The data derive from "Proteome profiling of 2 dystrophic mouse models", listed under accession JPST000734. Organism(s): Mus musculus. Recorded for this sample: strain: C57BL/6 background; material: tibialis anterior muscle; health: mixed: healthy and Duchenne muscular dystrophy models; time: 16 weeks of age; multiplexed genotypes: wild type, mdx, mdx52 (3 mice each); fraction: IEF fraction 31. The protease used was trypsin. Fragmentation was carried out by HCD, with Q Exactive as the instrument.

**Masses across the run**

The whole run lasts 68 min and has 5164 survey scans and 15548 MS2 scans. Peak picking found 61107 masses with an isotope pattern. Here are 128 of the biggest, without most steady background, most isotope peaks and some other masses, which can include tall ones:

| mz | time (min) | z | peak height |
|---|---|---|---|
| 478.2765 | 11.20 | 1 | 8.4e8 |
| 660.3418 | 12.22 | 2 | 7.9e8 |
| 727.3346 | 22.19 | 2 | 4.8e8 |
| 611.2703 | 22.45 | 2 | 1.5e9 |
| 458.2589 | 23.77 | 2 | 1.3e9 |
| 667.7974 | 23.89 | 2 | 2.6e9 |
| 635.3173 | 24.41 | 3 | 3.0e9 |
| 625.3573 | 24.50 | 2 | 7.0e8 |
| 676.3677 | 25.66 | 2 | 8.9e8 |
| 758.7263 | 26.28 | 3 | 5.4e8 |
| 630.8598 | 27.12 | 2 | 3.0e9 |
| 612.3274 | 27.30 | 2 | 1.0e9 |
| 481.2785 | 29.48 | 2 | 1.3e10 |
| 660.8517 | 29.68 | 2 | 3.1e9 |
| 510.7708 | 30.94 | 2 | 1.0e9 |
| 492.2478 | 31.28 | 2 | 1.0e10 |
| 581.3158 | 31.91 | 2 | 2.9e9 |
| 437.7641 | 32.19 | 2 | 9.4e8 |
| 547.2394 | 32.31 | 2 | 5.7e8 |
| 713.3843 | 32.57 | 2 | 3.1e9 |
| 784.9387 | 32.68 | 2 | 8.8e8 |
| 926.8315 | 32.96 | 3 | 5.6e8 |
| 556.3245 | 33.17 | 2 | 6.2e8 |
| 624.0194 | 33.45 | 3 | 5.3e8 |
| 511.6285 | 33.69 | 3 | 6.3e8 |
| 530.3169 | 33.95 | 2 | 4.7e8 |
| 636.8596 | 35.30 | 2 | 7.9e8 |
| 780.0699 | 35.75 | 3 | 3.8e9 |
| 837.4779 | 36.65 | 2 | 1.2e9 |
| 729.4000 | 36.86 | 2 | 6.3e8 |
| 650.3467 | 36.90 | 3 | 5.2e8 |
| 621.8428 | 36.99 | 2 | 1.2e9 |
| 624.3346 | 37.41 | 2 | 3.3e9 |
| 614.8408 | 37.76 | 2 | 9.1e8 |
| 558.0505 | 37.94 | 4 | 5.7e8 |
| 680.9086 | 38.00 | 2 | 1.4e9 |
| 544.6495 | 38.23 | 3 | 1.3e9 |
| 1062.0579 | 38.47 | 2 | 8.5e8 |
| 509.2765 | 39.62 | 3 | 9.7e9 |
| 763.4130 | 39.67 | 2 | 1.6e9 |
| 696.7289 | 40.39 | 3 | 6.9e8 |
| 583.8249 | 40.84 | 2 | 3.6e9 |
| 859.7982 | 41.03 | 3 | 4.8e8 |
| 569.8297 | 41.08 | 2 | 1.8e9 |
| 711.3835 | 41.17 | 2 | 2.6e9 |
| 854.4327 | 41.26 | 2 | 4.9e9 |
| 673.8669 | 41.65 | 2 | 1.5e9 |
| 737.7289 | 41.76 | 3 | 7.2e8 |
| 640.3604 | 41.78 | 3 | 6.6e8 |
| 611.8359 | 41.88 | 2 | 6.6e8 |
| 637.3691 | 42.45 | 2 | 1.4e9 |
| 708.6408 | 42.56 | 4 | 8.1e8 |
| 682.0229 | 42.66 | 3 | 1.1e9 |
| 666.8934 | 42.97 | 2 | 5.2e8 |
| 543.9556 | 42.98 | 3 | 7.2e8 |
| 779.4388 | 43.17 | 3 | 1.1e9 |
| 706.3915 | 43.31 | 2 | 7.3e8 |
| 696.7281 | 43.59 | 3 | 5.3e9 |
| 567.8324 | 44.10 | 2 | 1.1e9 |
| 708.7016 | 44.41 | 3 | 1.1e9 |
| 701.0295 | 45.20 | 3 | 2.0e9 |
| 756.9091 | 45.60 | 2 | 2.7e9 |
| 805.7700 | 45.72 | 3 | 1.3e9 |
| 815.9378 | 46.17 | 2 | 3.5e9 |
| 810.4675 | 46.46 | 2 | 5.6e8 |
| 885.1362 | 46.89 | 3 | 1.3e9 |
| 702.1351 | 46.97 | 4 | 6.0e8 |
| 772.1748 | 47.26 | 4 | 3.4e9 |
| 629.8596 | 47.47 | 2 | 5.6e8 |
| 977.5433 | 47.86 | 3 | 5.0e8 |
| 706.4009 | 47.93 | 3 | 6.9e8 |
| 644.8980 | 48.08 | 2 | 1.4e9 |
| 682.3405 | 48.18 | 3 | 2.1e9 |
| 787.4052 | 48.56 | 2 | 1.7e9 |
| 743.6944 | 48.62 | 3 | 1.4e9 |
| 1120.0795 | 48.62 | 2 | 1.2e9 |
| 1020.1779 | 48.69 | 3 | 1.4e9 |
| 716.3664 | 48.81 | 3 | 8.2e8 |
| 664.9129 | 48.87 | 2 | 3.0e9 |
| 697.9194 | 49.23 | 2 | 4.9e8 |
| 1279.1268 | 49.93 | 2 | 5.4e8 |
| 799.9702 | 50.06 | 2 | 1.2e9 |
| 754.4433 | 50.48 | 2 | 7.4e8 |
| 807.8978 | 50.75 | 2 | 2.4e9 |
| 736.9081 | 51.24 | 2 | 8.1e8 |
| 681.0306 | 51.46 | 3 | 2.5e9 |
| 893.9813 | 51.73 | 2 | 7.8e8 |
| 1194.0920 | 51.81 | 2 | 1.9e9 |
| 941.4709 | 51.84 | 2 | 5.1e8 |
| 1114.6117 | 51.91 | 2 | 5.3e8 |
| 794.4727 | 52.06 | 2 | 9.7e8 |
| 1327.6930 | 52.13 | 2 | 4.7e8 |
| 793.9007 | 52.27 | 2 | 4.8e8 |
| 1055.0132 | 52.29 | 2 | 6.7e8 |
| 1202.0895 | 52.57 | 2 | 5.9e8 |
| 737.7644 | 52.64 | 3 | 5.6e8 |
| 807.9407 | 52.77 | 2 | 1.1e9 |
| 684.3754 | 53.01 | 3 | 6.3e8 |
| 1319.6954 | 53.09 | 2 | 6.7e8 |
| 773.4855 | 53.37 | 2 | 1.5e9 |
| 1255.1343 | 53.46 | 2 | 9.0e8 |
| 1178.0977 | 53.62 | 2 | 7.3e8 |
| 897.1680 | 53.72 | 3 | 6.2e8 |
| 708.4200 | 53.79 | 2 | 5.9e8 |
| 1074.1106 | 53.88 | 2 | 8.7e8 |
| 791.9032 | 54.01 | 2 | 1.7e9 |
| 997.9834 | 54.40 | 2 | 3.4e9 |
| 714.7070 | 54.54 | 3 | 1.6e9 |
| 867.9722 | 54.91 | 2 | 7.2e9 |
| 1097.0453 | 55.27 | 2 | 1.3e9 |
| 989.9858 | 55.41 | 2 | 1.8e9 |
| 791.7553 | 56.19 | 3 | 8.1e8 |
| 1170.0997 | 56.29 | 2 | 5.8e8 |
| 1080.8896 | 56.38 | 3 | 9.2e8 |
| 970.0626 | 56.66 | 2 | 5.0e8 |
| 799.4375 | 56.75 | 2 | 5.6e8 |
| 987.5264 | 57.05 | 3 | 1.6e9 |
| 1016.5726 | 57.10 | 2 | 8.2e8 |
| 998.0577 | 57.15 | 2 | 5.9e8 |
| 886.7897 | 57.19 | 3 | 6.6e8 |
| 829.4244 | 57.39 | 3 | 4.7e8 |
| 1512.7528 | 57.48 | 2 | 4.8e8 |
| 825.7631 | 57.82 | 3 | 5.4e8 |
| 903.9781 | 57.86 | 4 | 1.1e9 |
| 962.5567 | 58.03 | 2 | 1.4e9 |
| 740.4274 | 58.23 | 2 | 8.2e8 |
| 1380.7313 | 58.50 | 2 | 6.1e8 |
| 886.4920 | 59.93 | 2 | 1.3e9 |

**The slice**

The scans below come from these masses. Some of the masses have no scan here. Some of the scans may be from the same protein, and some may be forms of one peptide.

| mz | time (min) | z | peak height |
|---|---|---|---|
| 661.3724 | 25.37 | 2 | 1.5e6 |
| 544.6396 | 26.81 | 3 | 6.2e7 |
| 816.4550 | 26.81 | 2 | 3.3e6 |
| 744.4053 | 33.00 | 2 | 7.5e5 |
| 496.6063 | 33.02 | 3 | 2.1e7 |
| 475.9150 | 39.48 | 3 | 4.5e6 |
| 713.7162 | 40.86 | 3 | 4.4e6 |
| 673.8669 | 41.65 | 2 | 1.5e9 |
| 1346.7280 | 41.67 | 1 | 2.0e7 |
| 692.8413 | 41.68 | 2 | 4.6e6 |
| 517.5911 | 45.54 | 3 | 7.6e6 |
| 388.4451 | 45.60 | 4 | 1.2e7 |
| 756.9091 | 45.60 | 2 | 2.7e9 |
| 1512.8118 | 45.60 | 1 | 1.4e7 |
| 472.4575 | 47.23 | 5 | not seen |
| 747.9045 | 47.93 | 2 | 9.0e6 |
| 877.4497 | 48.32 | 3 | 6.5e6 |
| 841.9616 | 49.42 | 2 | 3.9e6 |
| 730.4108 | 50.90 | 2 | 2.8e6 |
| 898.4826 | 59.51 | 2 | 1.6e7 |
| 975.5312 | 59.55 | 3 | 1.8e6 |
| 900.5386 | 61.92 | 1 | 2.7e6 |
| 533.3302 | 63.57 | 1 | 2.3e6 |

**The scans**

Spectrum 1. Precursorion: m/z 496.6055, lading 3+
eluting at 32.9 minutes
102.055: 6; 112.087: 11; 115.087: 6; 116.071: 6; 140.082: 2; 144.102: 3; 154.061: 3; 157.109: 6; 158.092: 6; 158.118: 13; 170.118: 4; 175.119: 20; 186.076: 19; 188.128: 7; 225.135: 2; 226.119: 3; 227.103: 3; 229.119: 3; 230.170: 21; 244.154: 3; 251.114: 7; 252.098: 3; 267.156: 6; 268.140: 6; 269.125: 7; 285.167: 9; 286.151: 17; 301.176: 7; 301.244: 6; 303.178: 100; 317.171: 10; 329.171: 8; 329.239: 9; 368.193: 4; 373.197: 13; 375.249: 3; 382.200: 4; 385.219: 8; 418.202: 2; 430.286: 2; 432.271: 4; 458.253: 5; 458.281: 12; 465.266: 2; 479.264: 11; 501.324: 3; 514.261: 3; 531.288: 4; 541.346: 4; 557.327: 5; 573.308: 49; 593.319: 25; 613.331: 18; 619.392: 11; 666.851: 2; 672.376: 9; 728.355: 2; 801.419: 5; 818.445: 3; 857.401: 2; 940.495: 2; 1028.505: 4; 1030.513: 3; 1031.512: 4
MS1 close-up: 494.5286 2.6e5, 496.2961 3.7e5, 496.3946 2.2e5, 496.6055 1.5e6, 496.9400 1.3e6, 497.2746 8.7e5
Possible identities: {"[TMT6plex]-VEDVERLDQR": "99%"}
From: Glycogen phosphorylase, muscle form (Pygm, Q9WUB3)
Marked peaks:
| m/z | ion |
|---|---|
| 175.119 | y1 +R |
| 303.178 | y2 +Q |
| 418.202 | y3 +D |
| 531.288 | y4 +L |
| 458.253 | y7++ +VER |
| 329.239 | b1 +[TMT6plex]-V |
| 458.281 | b2 +E |
| 573.308 | b3 +D |
| 672.376 | b4 +V |
| 801.419 | b5 +E |
| 479.264 | b6++ +R |
| 593.319 | b8++ +LD |
| 157.109 | y1-H2O |
| 158.092 | y1-NH3 |
| 285.167 | y2-H2O |
| 286.151 | y2-NH3 |
| 514.261 | y4-NH3 |
| 940.495 | b6-NH3 |
| 301.244 | a1 |
| 430.286 | a2 |
| 229.119 | internal VE |
| 385.219 | internal VER |
| 102.055 | immonium E |
| 112.087 | immonium R-NH3 |
| 230.170 | tag ion |

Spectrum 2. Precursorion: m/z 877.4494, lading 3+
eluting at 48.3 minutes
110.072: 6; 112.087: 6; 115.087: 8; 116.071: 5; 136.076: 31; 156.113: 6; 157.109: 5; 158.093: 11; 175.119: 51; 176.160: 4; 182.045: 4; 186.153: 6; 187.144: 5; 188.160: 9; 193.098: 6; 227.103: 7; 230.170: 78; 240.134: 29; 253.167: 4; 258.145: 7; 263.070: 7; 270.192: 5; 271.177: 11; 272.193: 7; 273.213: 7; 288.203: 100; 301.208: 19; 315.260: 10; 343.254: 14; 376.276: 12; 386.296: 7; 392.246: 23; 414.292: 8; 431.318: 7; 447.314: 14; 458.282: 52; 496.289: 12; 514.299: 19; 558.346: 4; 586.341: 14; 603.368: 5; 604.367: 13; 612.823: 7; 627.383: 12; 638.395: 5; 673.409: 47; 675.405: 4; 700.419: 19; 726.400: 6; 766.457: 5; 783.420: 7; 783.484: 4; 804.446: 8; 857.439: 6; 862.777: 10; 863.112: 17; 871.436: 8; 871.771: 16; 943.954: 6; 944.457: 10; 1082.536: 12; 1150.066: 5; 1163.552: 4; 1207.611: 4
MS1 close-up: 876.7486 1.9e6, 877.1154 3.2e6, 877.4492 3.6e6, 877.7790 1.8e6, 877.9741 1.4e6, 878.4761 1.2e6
Possible identities: {"[TMT6plex]-LDQRGYNAQEYYDRIPELR as its M+2 isotope": "35%", "[TMT6plex]-LDQ[Deamidated]RGYNAQEYYDRIPELR as its M+1 isotope": "30%", "[TMT6plex]-LDQRGYNAQ[Deamidated]EYYDRIPELR as its M+1 isotope": "15%", "[TMT6plex]-LDQRGYN[Deamidated]AQEYYDRIPELR as its M+1 isotope": "5%"}
From: Glycogen phosphorylase, muscle form (Pygm, Q9WUB3)
Marked peaks (best match):
| m/z | ion |
|---|---|
| 175.119 | y1 +R |
| 288.203 | y2 +L |
| 514.299 | y4 +PE |
| 627.383 | y5 +I |
| 783.484 | y6 +R |
| 392.246 | y6++ |
| 612.823 | y9++ +YYD |
| 943.954 | y15++ |
| 343.254 | b1 +[TMT6plex]-L |
| 458.282 | b2 +D |
| 586.341 | b3 +Q |
| 157.109 | y1-H2O |
| 158.093 | y1-NH3 |
| 270.192 | y2-H2O |
| 271.177 | y2-NH3 |
| 496.289 | y4-H2O |
| 766.457 | y6-NH3 |
| 1207.611 | y9-NH3 |
| 315.260 | a1 |
| 558.346 | a3 |
| 227.103 | internal PE |
| 112.087 | immonium R-NH3 |
| 136.076 | immonium Y |
| 230.170 | tag ion |
| 944.457 | y15++ isotope |

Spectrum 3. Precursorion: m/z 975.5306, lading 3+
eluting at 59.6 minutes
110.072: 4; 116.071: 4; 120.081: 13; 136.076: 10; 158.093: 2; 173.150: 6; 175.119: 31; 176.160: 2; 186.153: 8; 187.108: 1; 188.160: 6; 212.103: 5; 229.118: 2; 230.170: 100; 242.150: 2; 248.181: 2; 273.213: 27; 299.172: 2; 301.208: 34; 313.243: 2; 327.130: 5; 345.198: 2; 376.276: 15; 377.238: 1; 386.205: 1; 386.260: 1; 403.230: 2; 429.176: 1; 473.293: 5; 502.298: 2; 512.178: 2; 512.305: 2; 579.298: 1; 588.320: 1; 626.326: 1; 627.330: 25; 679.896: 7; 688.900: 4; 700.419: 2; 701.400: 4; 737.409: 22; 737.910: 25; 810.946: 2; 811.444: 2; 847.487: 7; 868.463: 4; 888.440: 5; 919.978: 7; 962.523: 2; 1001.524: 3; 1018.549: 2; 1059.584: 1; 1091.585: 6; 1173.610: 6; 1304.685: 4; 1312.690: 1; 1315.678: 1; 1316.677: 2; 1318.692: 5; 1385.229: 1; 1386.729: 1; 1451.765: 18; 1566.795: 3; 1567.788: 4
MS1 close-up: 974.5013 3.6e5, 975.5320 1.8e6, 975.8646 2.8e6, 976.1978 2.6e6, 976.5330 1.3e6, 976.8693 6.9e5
Possible identities: {"[TMT6plex]-APNDFNLK[TMT6plex]DFNVGGYIQAVLDR": "99%"}
From: Glycogen phosphorylase, muscle form (Pygm, Q9WUB3)
Marked peaks:
| m/z | ion |
|---|---|
| 175.119 | y1 +R |
| 403.230 | y3 +LD |
| 502.298 | y4 +V |
| 701.400 | y6 +QA |
| 1091.585 | y10 |
| 1304.685 | y12 +NV |
| 1451.765 | y13 +F |
| 1566.795 | y14 +D |
| 962.523 | y15++ +K[TMT6plex] |
| 1312.690 | y21++ |
| 301.208 | b1 +[TMT6plex]-A |
| 512.305 | b3 +PN |
| 627.330 | b4 +D |
| 888.440 | b6 +FN |
| 1001.524 | b7 +L |
| 679.896 | b8++ +K[TMT6plex] |
| 737.409 | b9++ +D |
| 810.946 | b10++ +F |
| 158.093 | y1-NH3 |
| 386.205 | y3-NH3 |
| 273.213 | a1 |
| 212.103 | internal PN |
| 229.118 | internal LD |
| 242.150 | internal IQ |
| 299.172 | internal QAV |
| 327.130 | internal PND |
| 473.293 | internal K[TMT6plex]D |
| 700.419 | internal NLK[TMT6plex]D |
| 120.081 | immonium F |
| 136.076 | immonium Y |
| 230.170 | tag ion |
| 737.910 | b9++ isotope |
| 811.444 | b10++ isotope |
| 1567.788 | y14 isotope |

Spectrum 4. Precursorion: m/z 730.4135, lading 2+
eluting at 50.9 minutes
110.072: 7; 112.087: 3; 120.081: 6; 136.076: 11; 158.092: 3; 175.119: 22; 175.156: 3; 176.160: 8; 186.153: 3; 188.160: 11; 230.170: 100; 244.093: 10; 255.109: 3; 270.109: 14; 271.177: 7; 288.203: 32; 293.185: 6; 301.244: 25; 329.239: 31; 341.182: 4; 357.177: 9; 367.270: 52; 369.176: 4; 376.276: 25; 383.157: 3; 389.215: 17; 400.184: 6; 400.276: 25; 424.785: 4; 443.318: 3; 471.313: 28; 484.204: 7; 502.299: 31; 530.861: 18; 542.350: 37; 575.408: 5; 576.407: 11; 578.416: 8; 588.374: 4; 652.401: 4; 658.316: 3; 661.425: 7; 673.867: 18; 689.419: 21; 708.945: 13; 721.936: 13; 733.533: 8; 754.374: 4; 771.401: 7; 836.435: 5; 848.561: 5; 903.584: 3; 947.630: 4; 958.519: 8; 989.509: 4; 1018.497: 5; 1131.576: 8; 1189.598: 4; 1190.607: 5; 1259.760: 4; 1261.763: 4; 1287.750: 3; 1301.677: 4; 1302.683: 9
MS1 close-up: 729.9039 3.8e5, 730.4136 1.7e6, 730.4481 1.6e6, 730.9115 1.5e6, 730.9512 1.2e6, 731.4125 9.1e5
Possible identities: {"[TMT6plex]-VAAAFPGDVDRL": "99%"}
From: Glycogen phosphorylase, muscle form (Pygm, Q9WUB3)
Marked peaks:
| m/z | ion |
|---|---|
| 288.203 | y2 +RL |
| 502.299 | y4 +VD |
| 771.401 | y7 +PGD |
| 989.509 | y9 +AF |
| 1131.576 | y11 +AA |
| 329.239 | b1 +[TMT6plex]-V |
| 400.276 | b2 +A |
| 471.313 | b3 +A |
| 542.350 | b4 +A |
| 689.419 | b5 +F |
| 958.519 | b8 +PGD |
| 271.177 | y2-NH3 |
| 754.374 | y7-NH3 |
| 301.244 | a1 |
| 443.318 | a3 |
| 661.425 | a5 |
| 270.109 | internal PGD |
| 369.176 | internal PGDV |
| 484.204 | internal PGDVD |
| 112.087 | immonium R-NH3 |
| 120.081 | immonium F |
| 230.170 | tag ion |

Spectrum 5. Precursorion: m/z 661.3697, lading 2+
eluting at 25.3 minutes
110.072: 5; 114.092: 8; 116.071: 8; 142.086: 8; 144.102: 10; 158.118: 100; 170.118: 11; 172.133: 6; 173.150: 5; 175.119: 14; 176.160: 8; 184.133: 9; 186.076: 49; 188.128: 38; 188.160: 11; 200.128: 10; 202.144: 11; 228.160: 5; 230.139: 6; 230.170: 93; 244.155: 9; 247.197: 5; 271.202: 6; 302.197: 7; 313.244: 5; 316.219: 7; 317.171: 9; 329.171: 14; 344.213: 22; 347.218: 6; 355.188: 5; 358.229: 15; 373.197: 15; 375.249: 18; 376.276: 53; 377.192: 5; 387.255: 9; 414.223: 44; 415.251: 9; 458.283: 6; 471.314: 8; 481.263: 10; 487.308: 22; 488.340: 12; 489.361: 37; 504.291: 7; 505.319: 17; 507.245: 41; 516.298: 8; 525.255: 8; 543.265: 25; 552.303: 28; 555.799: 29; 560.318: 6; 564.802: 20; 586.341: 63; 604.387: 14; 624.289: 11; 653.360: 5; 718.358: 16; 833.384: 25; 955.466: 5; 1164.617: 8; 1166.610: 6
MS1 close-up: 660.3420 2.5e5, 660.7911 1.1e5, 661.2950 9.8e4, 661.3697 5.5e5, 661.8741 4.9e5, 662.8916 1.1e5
Possible identities: {"[TMT6plex]-NATSDDIK[TMT6plex]": "99%"}
From: DnaJ homolog subfamily C member 5 (Dnajc5, P60904)
Marked peaks:
| m/z | ion |
|---|---|
| 376.276 | y1 +K[TMT6plex] |
| 489.361 | y2 +I |
| 604.387 | y3 +D |
| 344.213 | b1 +[TMT6plex]-N |
| 415.251 | b2 +A |
| 516.298 | b3 +T |
| 718.358 | b5 +SD |
| 833.384 | b6 +D |
| 316.219 | a1 |
| 387.255 | a2 |
| 230.170 | tag ion |

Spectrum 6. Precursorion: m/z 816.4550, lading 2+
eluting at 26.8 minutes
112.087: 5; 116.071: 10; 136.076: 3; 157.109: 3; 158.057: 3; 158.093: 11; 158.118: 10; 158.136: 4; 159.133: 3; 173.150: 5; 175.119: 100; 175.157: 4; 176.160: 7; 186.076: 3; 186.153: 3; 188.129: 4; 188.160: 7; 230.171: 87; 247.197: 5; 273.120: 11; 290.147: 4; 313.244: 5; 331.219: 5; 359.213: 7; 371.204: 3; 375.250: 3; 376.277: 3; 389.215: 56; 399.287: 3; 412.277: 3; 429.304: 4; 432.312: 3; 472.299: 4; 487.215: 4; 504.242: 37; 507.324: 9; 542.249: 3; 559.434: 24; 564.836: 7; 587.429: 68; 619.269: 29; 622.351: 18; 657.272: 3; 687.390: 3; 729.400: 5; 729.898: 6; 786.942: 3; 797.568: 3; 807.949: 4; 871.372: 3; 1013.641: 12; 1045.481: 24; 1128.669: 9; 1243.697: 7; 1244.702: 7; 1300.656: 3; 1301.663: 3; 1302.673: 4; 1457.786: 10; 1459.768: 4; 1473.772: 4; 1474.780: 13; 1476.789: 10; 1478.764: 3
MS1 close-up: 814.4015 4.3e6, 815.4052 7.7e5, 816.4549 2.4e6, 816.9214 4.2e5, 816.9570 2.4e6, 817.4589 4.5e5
Possible identities: {"[TMT6plex]-K[TMT6plex]PITDDDVDR": "99%"}
From: Coatomer subunit beta (Copb1, Q9JIF7)
Marked peaks:
| m/z | ion |
|---|---|
| 175.119 | y1 +R |
| 290.147 | y2 +D |
| 389.215 | y3 +V |
| 504.242 | y4 +D |
| 619.269 | y5 +D |
| 1045.481 | y9 |
| 587.429 | b1 +[TMT6plex]-K[TMT6plex] |
| 797.568 | b3 +PI |
| 1013.641 | b5 +TD |
| 507.324 | b5++ |
| 1128.669 | b6 +D |
| 564.836 | b6++ |
| 1243.697 | b7 +D |
| 622.351 | b7++ |
| 1457.786 | b9 +VD |
| 729.400 | b9++ |
| 157.109 | y1-H2O |
| 158.093 | y1-NH3 |
| 273.120 | y2-NH3 |
| 371.204 | y3-H2O |
| 487.215 | y4-NH3 |
| 559.434 | a1 |
| 807.949 | parent-NH3++ |
| 542.249 | internal PITDD |
| 657.272 | internal PITDDD |
| 112.087 | immonium R-NH3 |
| 230.171 | tag ion |
| 729.898 | b9++ isotope |
| 1244.702 | b7 isotope |

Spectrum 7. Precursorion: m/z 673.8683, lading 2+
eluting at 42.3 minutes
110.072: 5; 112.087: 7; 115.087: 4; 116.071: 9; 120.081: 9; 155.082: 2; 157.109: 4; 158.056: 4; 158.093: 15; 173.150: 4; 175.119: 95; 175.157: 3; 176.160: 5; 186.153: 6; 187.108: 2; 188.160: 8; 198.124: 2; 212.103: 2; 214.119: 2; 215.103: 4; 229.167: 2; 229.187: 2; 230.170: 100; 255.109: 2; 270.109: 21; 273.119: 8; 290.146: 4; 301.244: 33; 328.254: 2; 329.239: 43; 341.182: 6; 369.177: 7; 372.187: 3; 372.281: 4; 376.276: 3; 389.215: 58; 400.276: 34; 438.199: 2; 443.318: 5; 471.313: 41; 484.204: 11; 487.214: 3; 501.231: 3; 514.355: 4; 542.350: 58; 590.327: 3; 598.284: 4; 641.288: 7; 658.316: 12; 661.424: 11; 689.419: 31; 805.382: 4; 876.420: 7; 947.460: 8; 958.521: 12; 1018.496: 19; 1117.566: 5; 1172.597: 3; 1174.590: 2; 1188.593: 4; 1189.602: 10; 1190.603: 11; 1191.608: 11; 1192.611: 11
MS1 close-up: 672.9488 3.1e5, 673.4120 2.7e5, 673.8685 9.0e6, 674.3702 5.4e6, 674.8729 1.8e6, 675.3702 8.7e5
Compared with scan 4, this peptide measures about 113.09 Da lighter. Recurring here: that scan's b1, b2, b3, b4, b5 and b8. Moved by the same mass: that scan's y2 to 175.119 (y1 here), y4 to 389.215 (y3 here), y7 to 658.316 (y6 here), y9 to 876.420 (y8 here), y11 to 1018.496 (y10 here).
Possible identities: {"[TMT6plex]-VAAAFPGDVDR": "99%"}
From: Glycogen phosphorylase, muscle form (Pygm, Q9WUB3)
Marked peaks:
| m/z | ion |
|---|---|
| 175.119 | y1 +R |
| 290.146 | y2 +D |
| 389.215 | y3 +V |
| 658.316 | y6 +PGD |
| 805.382 | y7 +F |
| 876.420 | y8 +A |
| 947.460 | y9 +A |
| 1018.496 | y10 +A |
| 329.239 | b1 +[TMT6plex]-V |
| 400.276 | b2 +A |
| 471.313 | b3 +A |
| 542.350 | b4 +A |
| 689.419 | b5 +F |
| 958.521 | b8 +PGD |
| 157.109 | y1-H2O |
| 158.093 | y1-NH3 |
| 273.119 | y2-NH3 |
| 372.187 | y3-NH3 |
| 487.214 | y4-NH3 |
| 641.288 | y6-NH3 |
| 301.244 | a1 |
| 372.281 | a2 |
| 443.318 | a3 |
| 514.355 | a4 |
| 661.424 | a5 |
| 155.082 | internal PG |
| 187.108 | internal DV-CO |
| 214.119 | internal AAA |
| 215.103 | internal DV |
| 270.109 | internal PGD |
| 369.177 | internal PGDV |
| 484.204 | internal PGDVD |
| 112.087 | immonium R-NH3 |
| 120.081 | immonium F |
| 230.170 | tag ion |

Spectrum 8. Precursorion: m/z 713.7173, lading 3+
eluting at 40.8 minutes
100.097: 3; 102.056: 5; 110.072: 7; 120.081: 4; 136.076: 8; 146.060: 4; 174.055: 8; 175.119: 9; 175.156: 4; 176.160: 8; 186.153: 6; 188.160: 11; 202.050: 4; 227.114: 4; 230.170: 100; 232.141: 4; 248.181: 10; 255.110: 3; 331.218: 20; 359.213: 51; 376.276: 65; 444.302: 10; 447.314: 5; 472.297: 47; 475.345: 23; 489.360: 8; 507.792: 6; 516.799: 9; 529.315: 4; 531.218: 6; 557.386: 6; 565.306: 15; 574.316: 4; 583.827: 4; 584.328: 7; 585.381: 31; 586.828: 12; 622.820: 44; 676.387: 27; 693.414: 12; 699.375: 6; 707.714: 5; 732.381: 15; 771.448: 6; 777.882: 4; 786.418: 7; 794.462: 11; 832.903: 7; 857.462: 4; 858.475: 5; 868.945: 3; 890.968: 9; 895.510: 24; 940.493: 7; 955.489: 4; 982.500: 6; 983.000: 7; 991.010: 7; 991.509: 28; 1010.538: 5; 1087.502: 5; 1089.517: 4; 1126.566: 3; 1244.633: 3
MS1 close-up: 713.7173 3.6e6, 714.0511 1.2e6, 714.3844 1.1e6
Possible identities: {"[TMT6plex]-ELIEGSRDDTTW[Dioxidation]VK[TMT6plex]": "90%"}
From: Microtubule-actin cross-linking factor 1, isoforms 1/2/3/4 (Macf1, Q9QXZ0)
Marked peaks:
| m/z | ion |
|---|---|
| 376.276 | y1 +K[TMT6plex] |
| 475.345 | y2 +V |
| 693.414 | y3 +W[Dioxidation] |
| 794.462 | y4 +T |
| 895.510 | y5 +T |
| 1010.538 | y6 +D |
| 777.882 | y11++ |
| 890.968 | y13++ +LI |
| 359.213 | b1 +[TMT6plex]-E |
| 472.297 | b2 +L |
| 585.381 | b3 +I |
| 771.448 | b5 +EG |
| 858.475 | b6 +S |
| 507.792 | b7++ +R |
| 565.306 | b8++ +D |
| 1244.633 | b9 +D |
| 622.820 | b9++ |
| 832.903 | b12++ +TTW[Dioxidation] |
| 676.387 | y3-NH3 |
| 331.218 | a1 |
| 444.302 | a2 |
| 557.386 | a3 |
| 707.714 | parent-H2O+++ |
| 102.056 | immonium E |
| 230.170 | tag ion |

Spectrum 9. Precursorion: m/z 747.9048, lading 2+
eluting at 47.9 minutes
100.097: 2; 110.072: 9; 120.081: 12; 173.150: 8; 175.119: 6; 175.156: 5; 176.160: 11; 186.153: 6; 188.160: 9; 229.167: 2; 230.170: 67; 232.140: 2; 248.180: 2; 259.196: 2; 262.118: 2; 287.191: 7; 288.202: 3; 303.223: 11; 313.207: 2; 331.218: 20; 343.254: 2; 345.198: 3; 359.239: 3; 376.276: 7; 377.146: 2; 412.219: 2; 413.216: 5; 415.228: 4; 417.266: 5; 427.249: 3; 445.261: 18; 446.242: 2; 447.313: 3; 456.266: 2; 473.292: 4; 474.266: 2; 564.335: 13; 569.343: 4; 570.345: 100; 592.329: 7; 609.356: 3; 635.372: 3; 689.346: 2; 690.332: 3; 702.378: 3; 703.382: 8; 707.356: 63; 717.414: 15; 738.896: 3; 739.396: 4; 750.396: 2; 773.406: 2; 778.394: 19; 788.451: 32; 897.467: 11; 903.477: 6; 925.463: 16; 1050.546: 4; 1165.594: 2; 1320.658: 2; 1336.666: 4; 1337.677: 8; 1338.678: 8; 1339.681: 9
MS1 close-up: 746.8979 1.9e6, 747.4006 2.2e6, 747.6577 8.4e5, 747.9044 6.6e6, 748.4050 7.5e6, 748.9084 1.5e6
Possible identities: {"[TMT6plex]-TNFDAFPD[Dehydrated]K[TMT6plex]": "90%"}
From: Glycogen phosphorylase, muscle form (Pygm, Q9WUB3)
Marked peaks:
| m/z | ion |
|---|---|
| 376.276 | y1 +K[TMT6plex] |
| 473.292 | y2 +D[Dehydrated] |
| 570.345 | y3 +P |
| 717.414 | y4 +F |
| 788.451 | y5 +A |
| 903.477 | y6 +D |
| 1050.546 | y7 +F |
| 331.218 | b1 +[TMT6plex]-T |
| 445.261 | b2 +N |
| 592.329 | b3 +F |
| 707.356 | b4 +D |
| 778.394 | b5 +A |
| 925.463 | b6 +F |
| 456.266 | y2-NH3 |
| 427.249 | b2-H2O |
| 689.346 | b4-H2O |
| 690.332 | b4-NH3 |
| 303.223 | a1 |
| 417.266 | a2 |
| 564.335 | a3 |
| 750.396 | a5 |
| 897.467 | a6 |
| 738.896 | parent-H2O++ |
| 739.396 | parent-NH3++ |
| 262.118 | internal NF |
| 377.146 | internal NFD |
| 120.081 | immonium F |
| 230.170 | tag ion |

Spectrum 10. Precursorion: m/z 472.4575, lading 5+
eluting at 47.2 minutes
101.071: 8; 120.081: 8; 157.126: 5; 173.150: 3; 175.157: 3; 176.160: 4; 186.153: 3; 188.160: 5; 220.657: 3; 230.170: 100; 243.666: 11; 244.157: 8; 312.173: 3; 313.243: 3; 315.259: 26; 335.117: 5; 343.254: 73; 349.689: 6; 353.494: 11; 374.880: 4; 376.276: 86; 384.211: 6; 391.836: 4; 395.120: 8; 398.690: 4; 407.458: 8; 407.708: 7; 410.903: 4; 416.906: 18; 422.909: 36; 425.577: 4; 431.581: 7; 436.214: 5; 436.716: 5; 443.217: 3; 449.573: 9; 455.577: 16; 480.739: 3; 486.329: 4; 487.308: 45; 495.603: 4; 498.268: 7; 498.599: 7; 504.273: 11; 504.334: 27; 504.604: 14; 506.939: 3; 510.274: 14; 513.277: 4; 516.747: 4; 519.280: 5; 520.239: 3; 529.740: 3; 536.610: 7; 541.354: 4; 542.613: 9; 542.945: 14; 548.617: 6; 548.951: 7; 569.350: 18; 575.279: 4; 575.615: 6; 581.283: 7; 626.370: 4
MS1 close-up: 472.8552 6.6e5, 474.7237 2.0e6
Possible identities: {"[TMT6plex]-IPEGEK[TMT6plex]VDFDDIQK[TMT6plex], carrying a potassium ion in place of a proton (+37.956 Da) at an undetermined site": "90%"}
From: Troponin T, fast skeletal muscle (Tnnt3, Q9QZ47)
Marked peaks:
| m/z | ion |
|---|---|
| 376.276 | y1 +K[TMT6plex] |
| 504.334 | y2 +Q |
| 443.217 | y5++ +DD[Cation:K]I |
| 516.747 | y6++ +F |
| 343.254 | b1 +[TMT6plex]-I |
| 569.350 | b3 +PE |
| 626.370 | b4 +G |
| 487.308 | y2-NH3 |
| 244.157 | y2-NH3++ |
| 315.259 | a1 |
| 541.354 | a3 |
| 101.071 | immonium Q |
| 120.081 | immonium F |
| 230.170 | tag ion |

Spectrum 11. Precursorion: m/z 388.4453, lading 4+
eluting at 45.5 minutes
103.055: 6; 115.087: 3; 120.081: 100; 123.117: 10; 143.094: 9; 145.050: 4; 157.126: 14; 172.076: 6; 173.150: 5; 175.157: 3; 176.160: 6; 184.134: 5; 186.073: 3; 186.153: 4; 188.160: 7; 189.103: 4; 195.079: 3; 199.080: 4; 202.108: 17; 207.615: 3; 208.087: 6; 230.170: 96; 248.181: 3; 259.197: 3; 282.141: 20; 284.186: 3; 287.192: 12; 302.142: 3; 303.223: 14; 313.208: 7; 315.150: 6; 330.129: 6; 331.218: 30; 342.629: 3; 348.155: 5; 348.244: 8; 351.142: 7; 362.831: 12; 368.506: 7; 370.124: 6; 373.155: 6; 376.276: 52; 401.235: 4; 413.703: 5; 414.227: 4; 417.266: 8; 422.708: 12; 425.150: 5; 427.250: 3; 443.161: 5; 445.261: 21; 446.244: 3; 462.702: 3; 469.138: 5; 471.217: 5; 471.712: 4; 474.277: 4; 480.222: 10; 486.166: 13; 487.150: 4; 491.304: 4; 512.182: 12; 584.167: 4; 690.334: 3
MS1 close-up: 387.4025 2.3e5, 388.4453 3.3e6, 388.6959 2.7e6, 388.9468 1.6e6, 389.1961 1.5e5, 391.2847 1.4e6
Compared with scan 9, this peptide measures about 55.96 Da heavier. The peaks in common include that scan's b1, b2 and y1.
Possible identities: {"[TMT6plex]-TNFDAFPDK[TMT6plex] + a calcium ion in place of two protons (+37.947 Da) (site open)": "90%"}
From: Glycogen phosphorylase, muscle form (Pygm, Q9WUB3)
Marked peaks:
| m/z | ion |
|---|---|
| 376.276 | y1 +K[TMT6plex] |
| 422.708 | y5++ |
| 480.222 | y6++ +D |
| 331.218 | b1 +[TMT6plex]-T |
| 445.261 | b2 +N |
| 413.703 | y5-H2O++ |
| 471.217 | y6-H2O++ |
| 471.712 | y6-NH3++ |
| 427.250 | b2-H2O |
| 690.334 | b4-NH3 |
| 303.223 | a1 |
| 417.266 | a2 |
| 469.138 | internal AFPD[Cation:Ca] |
| 120.081 | immonium F |
| 230.170 | tag ion |

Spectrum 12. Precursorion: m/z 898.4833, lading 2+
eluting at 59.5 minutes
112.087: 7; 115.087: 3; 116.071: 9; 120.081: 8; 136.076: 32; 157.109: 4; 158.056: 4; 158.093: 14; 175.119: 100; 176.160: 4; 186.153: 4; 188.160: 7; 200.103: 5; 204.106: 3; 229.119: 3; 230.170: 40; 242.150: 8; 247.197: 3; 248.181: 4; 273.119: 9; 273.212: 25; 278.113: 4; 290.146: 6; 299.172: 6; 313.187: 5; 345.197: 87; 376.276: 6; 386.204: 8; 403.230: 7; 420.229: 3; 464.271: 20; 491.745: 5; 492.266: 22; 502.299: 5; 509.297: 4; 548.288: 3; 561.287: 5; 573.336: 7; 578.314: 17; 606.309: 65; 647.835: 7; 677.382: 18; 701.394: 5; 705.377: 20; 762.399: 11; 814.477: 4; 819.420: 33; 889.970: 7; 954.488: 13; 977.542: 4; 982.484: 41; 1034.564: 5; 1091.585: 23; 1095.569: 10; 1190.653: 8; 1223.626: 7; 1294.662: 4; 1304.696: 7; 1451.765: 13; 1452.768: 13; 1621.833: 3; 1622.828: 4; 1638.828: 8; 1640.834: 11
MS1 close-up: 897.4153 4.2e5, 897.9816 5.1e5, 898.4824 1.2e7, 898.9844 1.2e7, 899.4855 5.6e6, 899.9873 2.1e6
Compared with scan 3, the neutral mass is about 1128.62 Da lighter. The peaks in common include scan 3's y1, y3, y4, y6, y10, y12 and y13.
Possible identities: {"[TMT6plex]-DFNVGGYIQAVLDR": "99%"}
From: Glycogen phosphorylase, muscle form (Pygm, Q9WUB3)
Marked peaks:
| m/z | ion |
|---|---|
| 175.119 | y1 +R |
| 290.146 | y2 +D |
| 403.230 | y3 +L |
| 502.299 | y4 +V |
| 573.336 | y5 +A |
| 701.394 | y6 +Q |
| 814.477 | y7 +I |
| 977.542 | y8 +Y |
| 1034.564 | y9 +G |
| 1091.585 | y10 +G |
| 1190.653 | y11 +V |
| 1304.696 | y12 +N |
| 1451.765 | y13 +F |
| 345.197 | b1 +[TMT6plex]-D |
| 492.266 | b2 +F |
| 606.309 | b3 +N |
| 705.377 | b4 +V |
| 762.399 | b5 +G |
| 819.420 | b6 +G |
| 982.484 | b7 +Y |
| 1095.569 | b8 +I |
| 1223.626 | b9 +Q |
| 1294.662 | b10 +A |
| 1621.833 | b13 +VLD |
| 157.109 | y1-H2O |
| 158.093 | y1-NH3 |
| 273.119 | y2-NH3 |
| 386.204 | y3-NH3 |
| 464.271 | a2 |
| 578.314 | a3 |
| 677.382 | a4 |
| 954.488 | a7 |
| 889.970 | parent-NH3++ |
| 200.103 | internal QA |
| 229.119 | internal LD |
| 242.150 | internal IQ |
| 278.113 | internal GGY |
| 299.172 | internal QAV |
| 313.187 | internal IQA |
| 112.087 | immonium R-NH3 |
| 120.081 | immonium F |
| 136.076 | immonium Y |
| 230.170 | tag ion |
| 1452.768 | y13 isotope |
| 1622.828 | b13 isotope |

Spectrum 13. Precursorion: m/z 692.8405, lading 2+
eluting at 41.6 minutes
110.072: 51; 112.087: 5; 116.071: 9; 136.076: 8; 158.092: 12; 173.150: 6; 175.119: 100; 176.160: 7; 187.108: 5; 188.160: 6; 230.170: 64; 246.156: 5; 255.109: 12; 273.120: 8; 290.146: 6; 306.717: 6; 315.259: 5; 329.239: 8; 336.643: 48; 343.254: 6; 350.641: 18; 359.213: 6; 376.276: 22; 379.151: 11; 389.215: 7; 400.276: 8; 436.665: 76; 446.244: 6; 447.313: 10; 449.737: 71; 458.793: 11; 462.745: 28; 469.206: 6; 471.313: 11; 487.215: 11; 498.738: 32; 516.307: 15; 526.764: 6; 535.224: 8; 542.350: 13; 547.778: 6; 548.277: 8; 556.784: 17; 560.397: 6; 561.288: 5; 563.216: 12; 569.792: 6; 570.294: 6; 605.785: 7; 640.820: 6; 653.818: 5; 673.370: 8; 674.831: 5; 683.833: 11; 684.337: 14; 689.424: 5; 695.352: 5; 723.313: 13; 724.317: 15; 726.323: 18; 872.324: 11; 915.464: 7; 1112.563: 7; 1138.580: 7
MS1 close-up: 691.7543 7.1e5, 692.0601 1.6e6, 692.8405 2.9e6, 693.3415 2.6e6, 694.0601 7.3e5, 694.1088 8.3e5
Against scan 7, the neutral mass is about 37.94 Da heavier. Recurring here: that scan's b1, b2, b3, b4, b5, y1, y2 and y3.
Possible identities: {"[TMT6plex]-VAAAFPGDVDR, carrying a calcium ion in place of two protons (+37.947 Da) at an undetermined site": "90%"}
From: Glycogen phosphorylase, muscle form (Pygm, Q9WUB3)
Marked peaks:
| m/z | ion |
|---|---|
| 175.119 | y1 +R |
| 290.146 | y2 +D |
| 389.215 | y3 +V |
| 329.239 | b1 +[TMT6plex]-V |
| 400.276 | b2 +A |
| 471.313 | b3 +A |
| 542.350 | b4 +A |
| 689.424 | b5 +F |
| 158.092 | y1-NH3 |
| 273.120 | y2-NH3 |
| 683.833 | parent-H2O++ |
| 112.087 | immonium R-NH3 |
| 230.170 | tag ion |
| 684.337 | parent-H2O++ isotope |

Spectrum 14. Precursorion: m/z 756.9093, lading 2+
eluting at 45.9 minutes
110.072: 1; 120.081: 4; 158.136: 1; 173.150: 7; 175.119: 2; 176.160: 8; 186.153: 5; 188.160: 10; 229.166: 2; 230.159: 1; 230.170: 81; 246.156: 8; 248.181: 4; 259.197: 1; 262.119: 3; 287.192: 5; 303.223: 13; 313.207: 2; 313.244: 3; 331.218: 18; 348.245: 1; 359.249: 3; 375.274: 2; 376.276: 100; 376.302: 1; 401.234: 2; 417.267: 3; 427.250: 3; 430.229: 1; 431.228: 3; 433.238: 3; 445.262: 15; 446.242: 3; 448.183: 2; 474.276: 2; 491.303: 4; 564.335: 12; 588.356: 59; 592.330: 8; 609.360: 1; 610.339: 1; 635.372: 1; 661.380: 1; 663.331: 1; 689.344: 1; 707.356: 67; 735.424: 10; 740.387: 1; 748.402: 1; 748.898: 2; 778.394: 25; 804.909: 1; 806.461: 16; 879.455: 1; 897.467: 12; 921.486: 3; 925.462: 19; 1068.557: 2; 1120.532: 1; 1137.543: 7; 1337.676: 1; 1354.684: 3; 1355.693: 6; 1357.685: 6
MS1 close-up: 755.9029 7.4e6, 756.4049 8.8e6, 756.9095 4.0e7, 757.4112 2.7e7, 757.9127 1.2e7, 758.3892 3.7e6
Compared with scan 9, the neutral mass is about 18.01 Da heavier. Shared peaks include that scan's b1, b2, b3, b4, b5, b6 and y1. Shifted by that mass: scan 9's y2 to 491.303, y3 to 588.356, y4 to 735.424, y5 to 806.461, y6 to 921.486.
Possible identities: {"[TMT6plex]-TNFDAFPDK[TMT6plex]": "99%"}
From: Glycogen phosphorylase, muscle form (Pygm, Q9WUB3)
Marked peaks:
| m/z | ion |
|---|---|
| 376.276 | y1 +K[TMT6plex] |
| 491.303 | y2 +D |
| 588.356 | y3 +P |
| 735.424 | y4 +F |
| 806.461 | y5 +A |
| 921.486 | y6 +D |
| 1068.557 | y7 +F |
| 331.218 | b1 +[TMT6plex]-T |
| 445.262 | b2 +N |
| 592.330 | b3 +F |
| 707.356 | b4 +D |
| 778.394 | b5 +A |
| 925.462 | b6 +F |
| 1137.543 | b8 +PD |
| 359.249 | y1-NH3 |
| 474.276 | y2-NH3 |
| 427.250 | b2-H2O |
| 689.344 | b4-H2O |
| 303.223 | a1 |
| 417.267 | a2 |
| 564.335 | a3 |
| 897.467 | a6 |
| 748.402 | parent-NH3++ |
| 262.119 | internal NF |
| 448.183 | internal NFDA |
| 120.081 | immonium F |
| 230.170 | tag ion |
| 748.898 | parent-NH3++ isotope |

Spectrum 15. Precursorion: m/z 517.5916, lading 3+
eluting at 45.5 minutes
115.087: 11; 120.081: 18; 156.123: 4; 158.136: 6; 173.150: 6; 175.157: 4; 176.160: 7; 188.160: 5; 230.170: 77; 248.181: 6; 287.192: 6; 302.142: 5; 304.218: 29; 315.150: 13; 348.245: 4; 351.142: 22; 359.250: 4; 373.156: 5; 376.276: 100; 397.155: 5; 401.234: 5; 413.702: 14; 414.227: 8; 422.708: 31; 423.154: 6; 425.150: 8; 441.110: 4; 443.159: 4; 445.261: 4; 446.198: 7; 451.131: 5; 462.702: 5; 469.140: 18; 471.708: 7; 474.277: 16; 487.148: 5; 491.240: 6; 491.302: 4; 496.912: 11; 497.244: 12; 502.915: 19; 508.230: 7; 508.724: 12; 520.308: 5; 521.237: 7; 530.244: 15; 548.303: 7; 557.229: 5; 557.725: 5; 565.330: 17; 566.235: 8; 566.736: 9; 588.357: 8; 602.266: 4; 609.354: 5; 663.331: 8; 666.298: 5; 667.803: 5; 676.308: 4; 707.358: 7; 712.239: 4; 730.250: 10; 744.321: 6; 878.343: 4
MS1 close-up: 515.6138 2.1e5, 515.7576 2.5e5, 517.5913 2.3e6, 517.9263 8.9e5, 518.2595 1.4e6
Possible identities: no peptide assigned

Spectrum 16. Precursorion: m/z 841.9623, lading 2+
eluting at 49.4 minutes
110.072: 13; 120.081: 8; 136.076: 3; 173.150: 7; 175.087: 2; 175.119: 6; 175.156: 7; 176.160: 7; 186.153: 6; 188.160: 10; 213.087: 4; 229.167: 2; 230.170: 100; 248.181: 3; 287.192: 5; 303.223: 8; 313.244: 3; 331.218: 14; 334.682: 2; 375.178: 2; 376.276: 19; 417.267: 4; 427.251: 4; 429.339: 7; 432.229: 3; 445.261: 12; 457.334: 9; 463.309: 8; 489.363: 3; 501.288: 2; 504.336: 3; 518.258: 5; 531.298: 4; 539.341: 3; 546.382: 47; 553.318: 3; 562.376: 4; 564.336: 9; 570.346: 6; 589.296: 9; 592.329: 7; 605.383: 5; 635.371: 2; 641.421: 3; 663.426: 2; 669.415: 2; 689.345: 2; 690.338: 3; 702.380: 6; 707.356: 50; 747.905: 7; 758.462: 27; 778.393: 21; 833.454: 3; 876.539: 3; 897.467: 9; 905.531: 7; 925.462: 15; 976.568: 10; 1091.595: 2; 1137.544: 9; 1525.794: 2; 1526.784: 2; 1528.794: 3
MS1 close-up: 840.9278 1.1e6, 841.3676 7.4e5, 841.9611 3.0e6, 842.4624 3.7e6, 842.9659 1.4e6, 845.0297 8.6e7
Against scan 14, this peptide measures about 170.11 Da heavier. Recurring here: that scan's b1, b2, b3, b4, b5, b6 and b8. Moved by the same mass: scan 14's y1 to 546.382 (y3 here), y3 to 758.462 (y5 here), y4 to 905.531 (y6 here), y5 to 976.568 (y7 here), y6 to 1091.595 (y8 here).
Possible identities: {"[TMT6plex]-TNFDAFPDK[TMT6plex]VA": "99%"}
From: Glycogen phosphorylase, muscle form (Pygm, Q9WUB3)
Marked peaks:
| m/z | ion |
|---|---|
| 546.382 | y3 +K[TMT6plex]VA |
| 758.462 | y5 +PD |
| 905.531 | y6 +F |
| 976.568 | y7 +A |
| 1091.595 | y8 +D |
| 331.218 | b1 +[TMT6plex]-T |
| 445.261 | b2 +N |
| 592.329 | b3 +F |
| 707.356 | b4 +D |
| 778.393 | b5 +A |
| 925.462 | b6 +F |
| 1137.544 | b8 +PD |
| 747.905 | b9++ +K[TMT6plex] |
| 427.251 | b2-H2O |
| 689.345 | b4-H2O |
| 303.223 | a1 |
| 417.267 | a2 |
| 564.336 | a3 |
| 897.467 | a6 |
| 833.454 | parent-NH3++ |
| 213.087 | internal PD |
| 429.339 | internal K[TMT6plex]V-CO |
| 457.334 | internal K[TMT6plex]V |
| 570.346 | internal PDK[TMT6plex] |
| 669.415 | internal PDK[TMT6plex]V |
| 120.081 | immonium F |
| 230.170 | tag ion |

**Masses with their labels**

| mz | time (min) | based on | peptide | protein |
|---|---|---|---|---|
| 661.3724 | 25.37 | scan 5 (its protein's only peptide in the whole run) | [TMT6plex]-NATSDDIK[TMT6plex] | Dnajc5 (rests on one peptide) |
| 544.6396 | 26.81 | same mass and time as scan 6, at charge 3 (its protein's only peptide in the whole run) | [TMT6plex]-K[TMT6plex]PITDDDVDR | Copb1 (rests on one peptide) |
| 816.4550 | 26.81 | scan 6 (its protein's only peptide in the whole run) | [TMT6plex]-K[TMT6plex]PITDDDVDR | Copb1 (rests on one peptide) |
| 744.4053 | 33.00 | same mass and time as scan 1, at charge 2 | [TMT6plex]-VEDVERLDQR | Pygm |
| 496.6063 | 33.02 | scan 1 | [TMT6plex]-VEDVERLDQR | Pygm |
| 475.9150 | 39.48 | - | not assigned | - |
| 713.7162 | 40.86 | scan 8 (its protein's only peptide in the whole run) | [TMT6plex]-ELIEGSRDDTTW[Dioxidation]VK[TMT6plex] | Macf1 (rests on one peptide) |
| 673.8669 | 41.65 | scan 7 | [TMT6plex]-VAAAFPGDVDR | Pygm |
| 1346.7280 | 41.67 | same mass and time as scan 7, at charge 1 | [TMT6plex]-VAAAFPGDVDR | Pygm |
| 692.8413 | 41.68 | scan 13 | [TMT6plex]-VAAAFPGDVDR, carrying a calcium ion in place of two protons (+37.947 Da) at an undetermined site | Pygm |
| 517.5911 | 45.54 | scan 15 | not assigned | - |
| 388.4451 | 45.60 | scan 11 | [TMT6plex]-TNFDAFPDK[TMT6plex] plus a calcium ion in place of two protons (+37.947 Da), site not determined | Pygm |
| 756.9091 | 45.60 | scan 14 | [TMT6plex]-TNFDAFPDK[TMT6plex] | Pygm |
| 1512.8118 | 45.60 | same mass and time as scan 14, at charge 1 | [TMT6plex]-TNFDAFPDK[TMT6plex] | Pygm |
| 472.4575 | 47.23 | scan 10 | [TMT6plex]-IPEGEK[TMT6plex]VDFDDIQK[TMT6plex] + a potassium ion in place of a proton (+37.956 Da) (site open) | Tnnt3 |
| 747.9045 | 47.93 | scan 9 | [TMT6plex]-TNFDAFPD[Dehydrated]K[TMT6plex] | Pygm |
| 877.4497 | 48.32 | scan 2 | [TMT6plex]-LDQRGYNAQEYYDRIPELR as its M+2 isotope (uncertain) | Pygm |
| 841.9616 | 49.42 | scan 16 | [TMT6plex]-TNFDAFPDK[TMT6plex]VA | Pygm |
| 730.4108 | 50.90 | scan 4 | [TMT6plex]-VAAAFPGDVDRL | Pygm |
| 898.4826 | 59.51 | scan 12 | [TMT6plex]-DFNVGGYIQAVLDR | Pygm |
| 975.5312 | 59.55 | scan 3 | [TMT6plex]-APNDFNLK[TMT6plex]DFNVGGYIQAVLDR | Pygm |
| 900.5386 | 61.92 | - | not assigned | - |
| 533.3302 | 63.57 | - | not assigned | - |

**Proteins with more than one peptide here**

- Scans 1, 2, 3, 4, 7, 9, 11, 12, 13, 14 and 16: 8 peptides of Glycogen phosphorylase, muscle form (Pygm, Q9WUB3). These scans cover residues 249-270, 325-335, 415-426 and 716-740 of its 842 residues.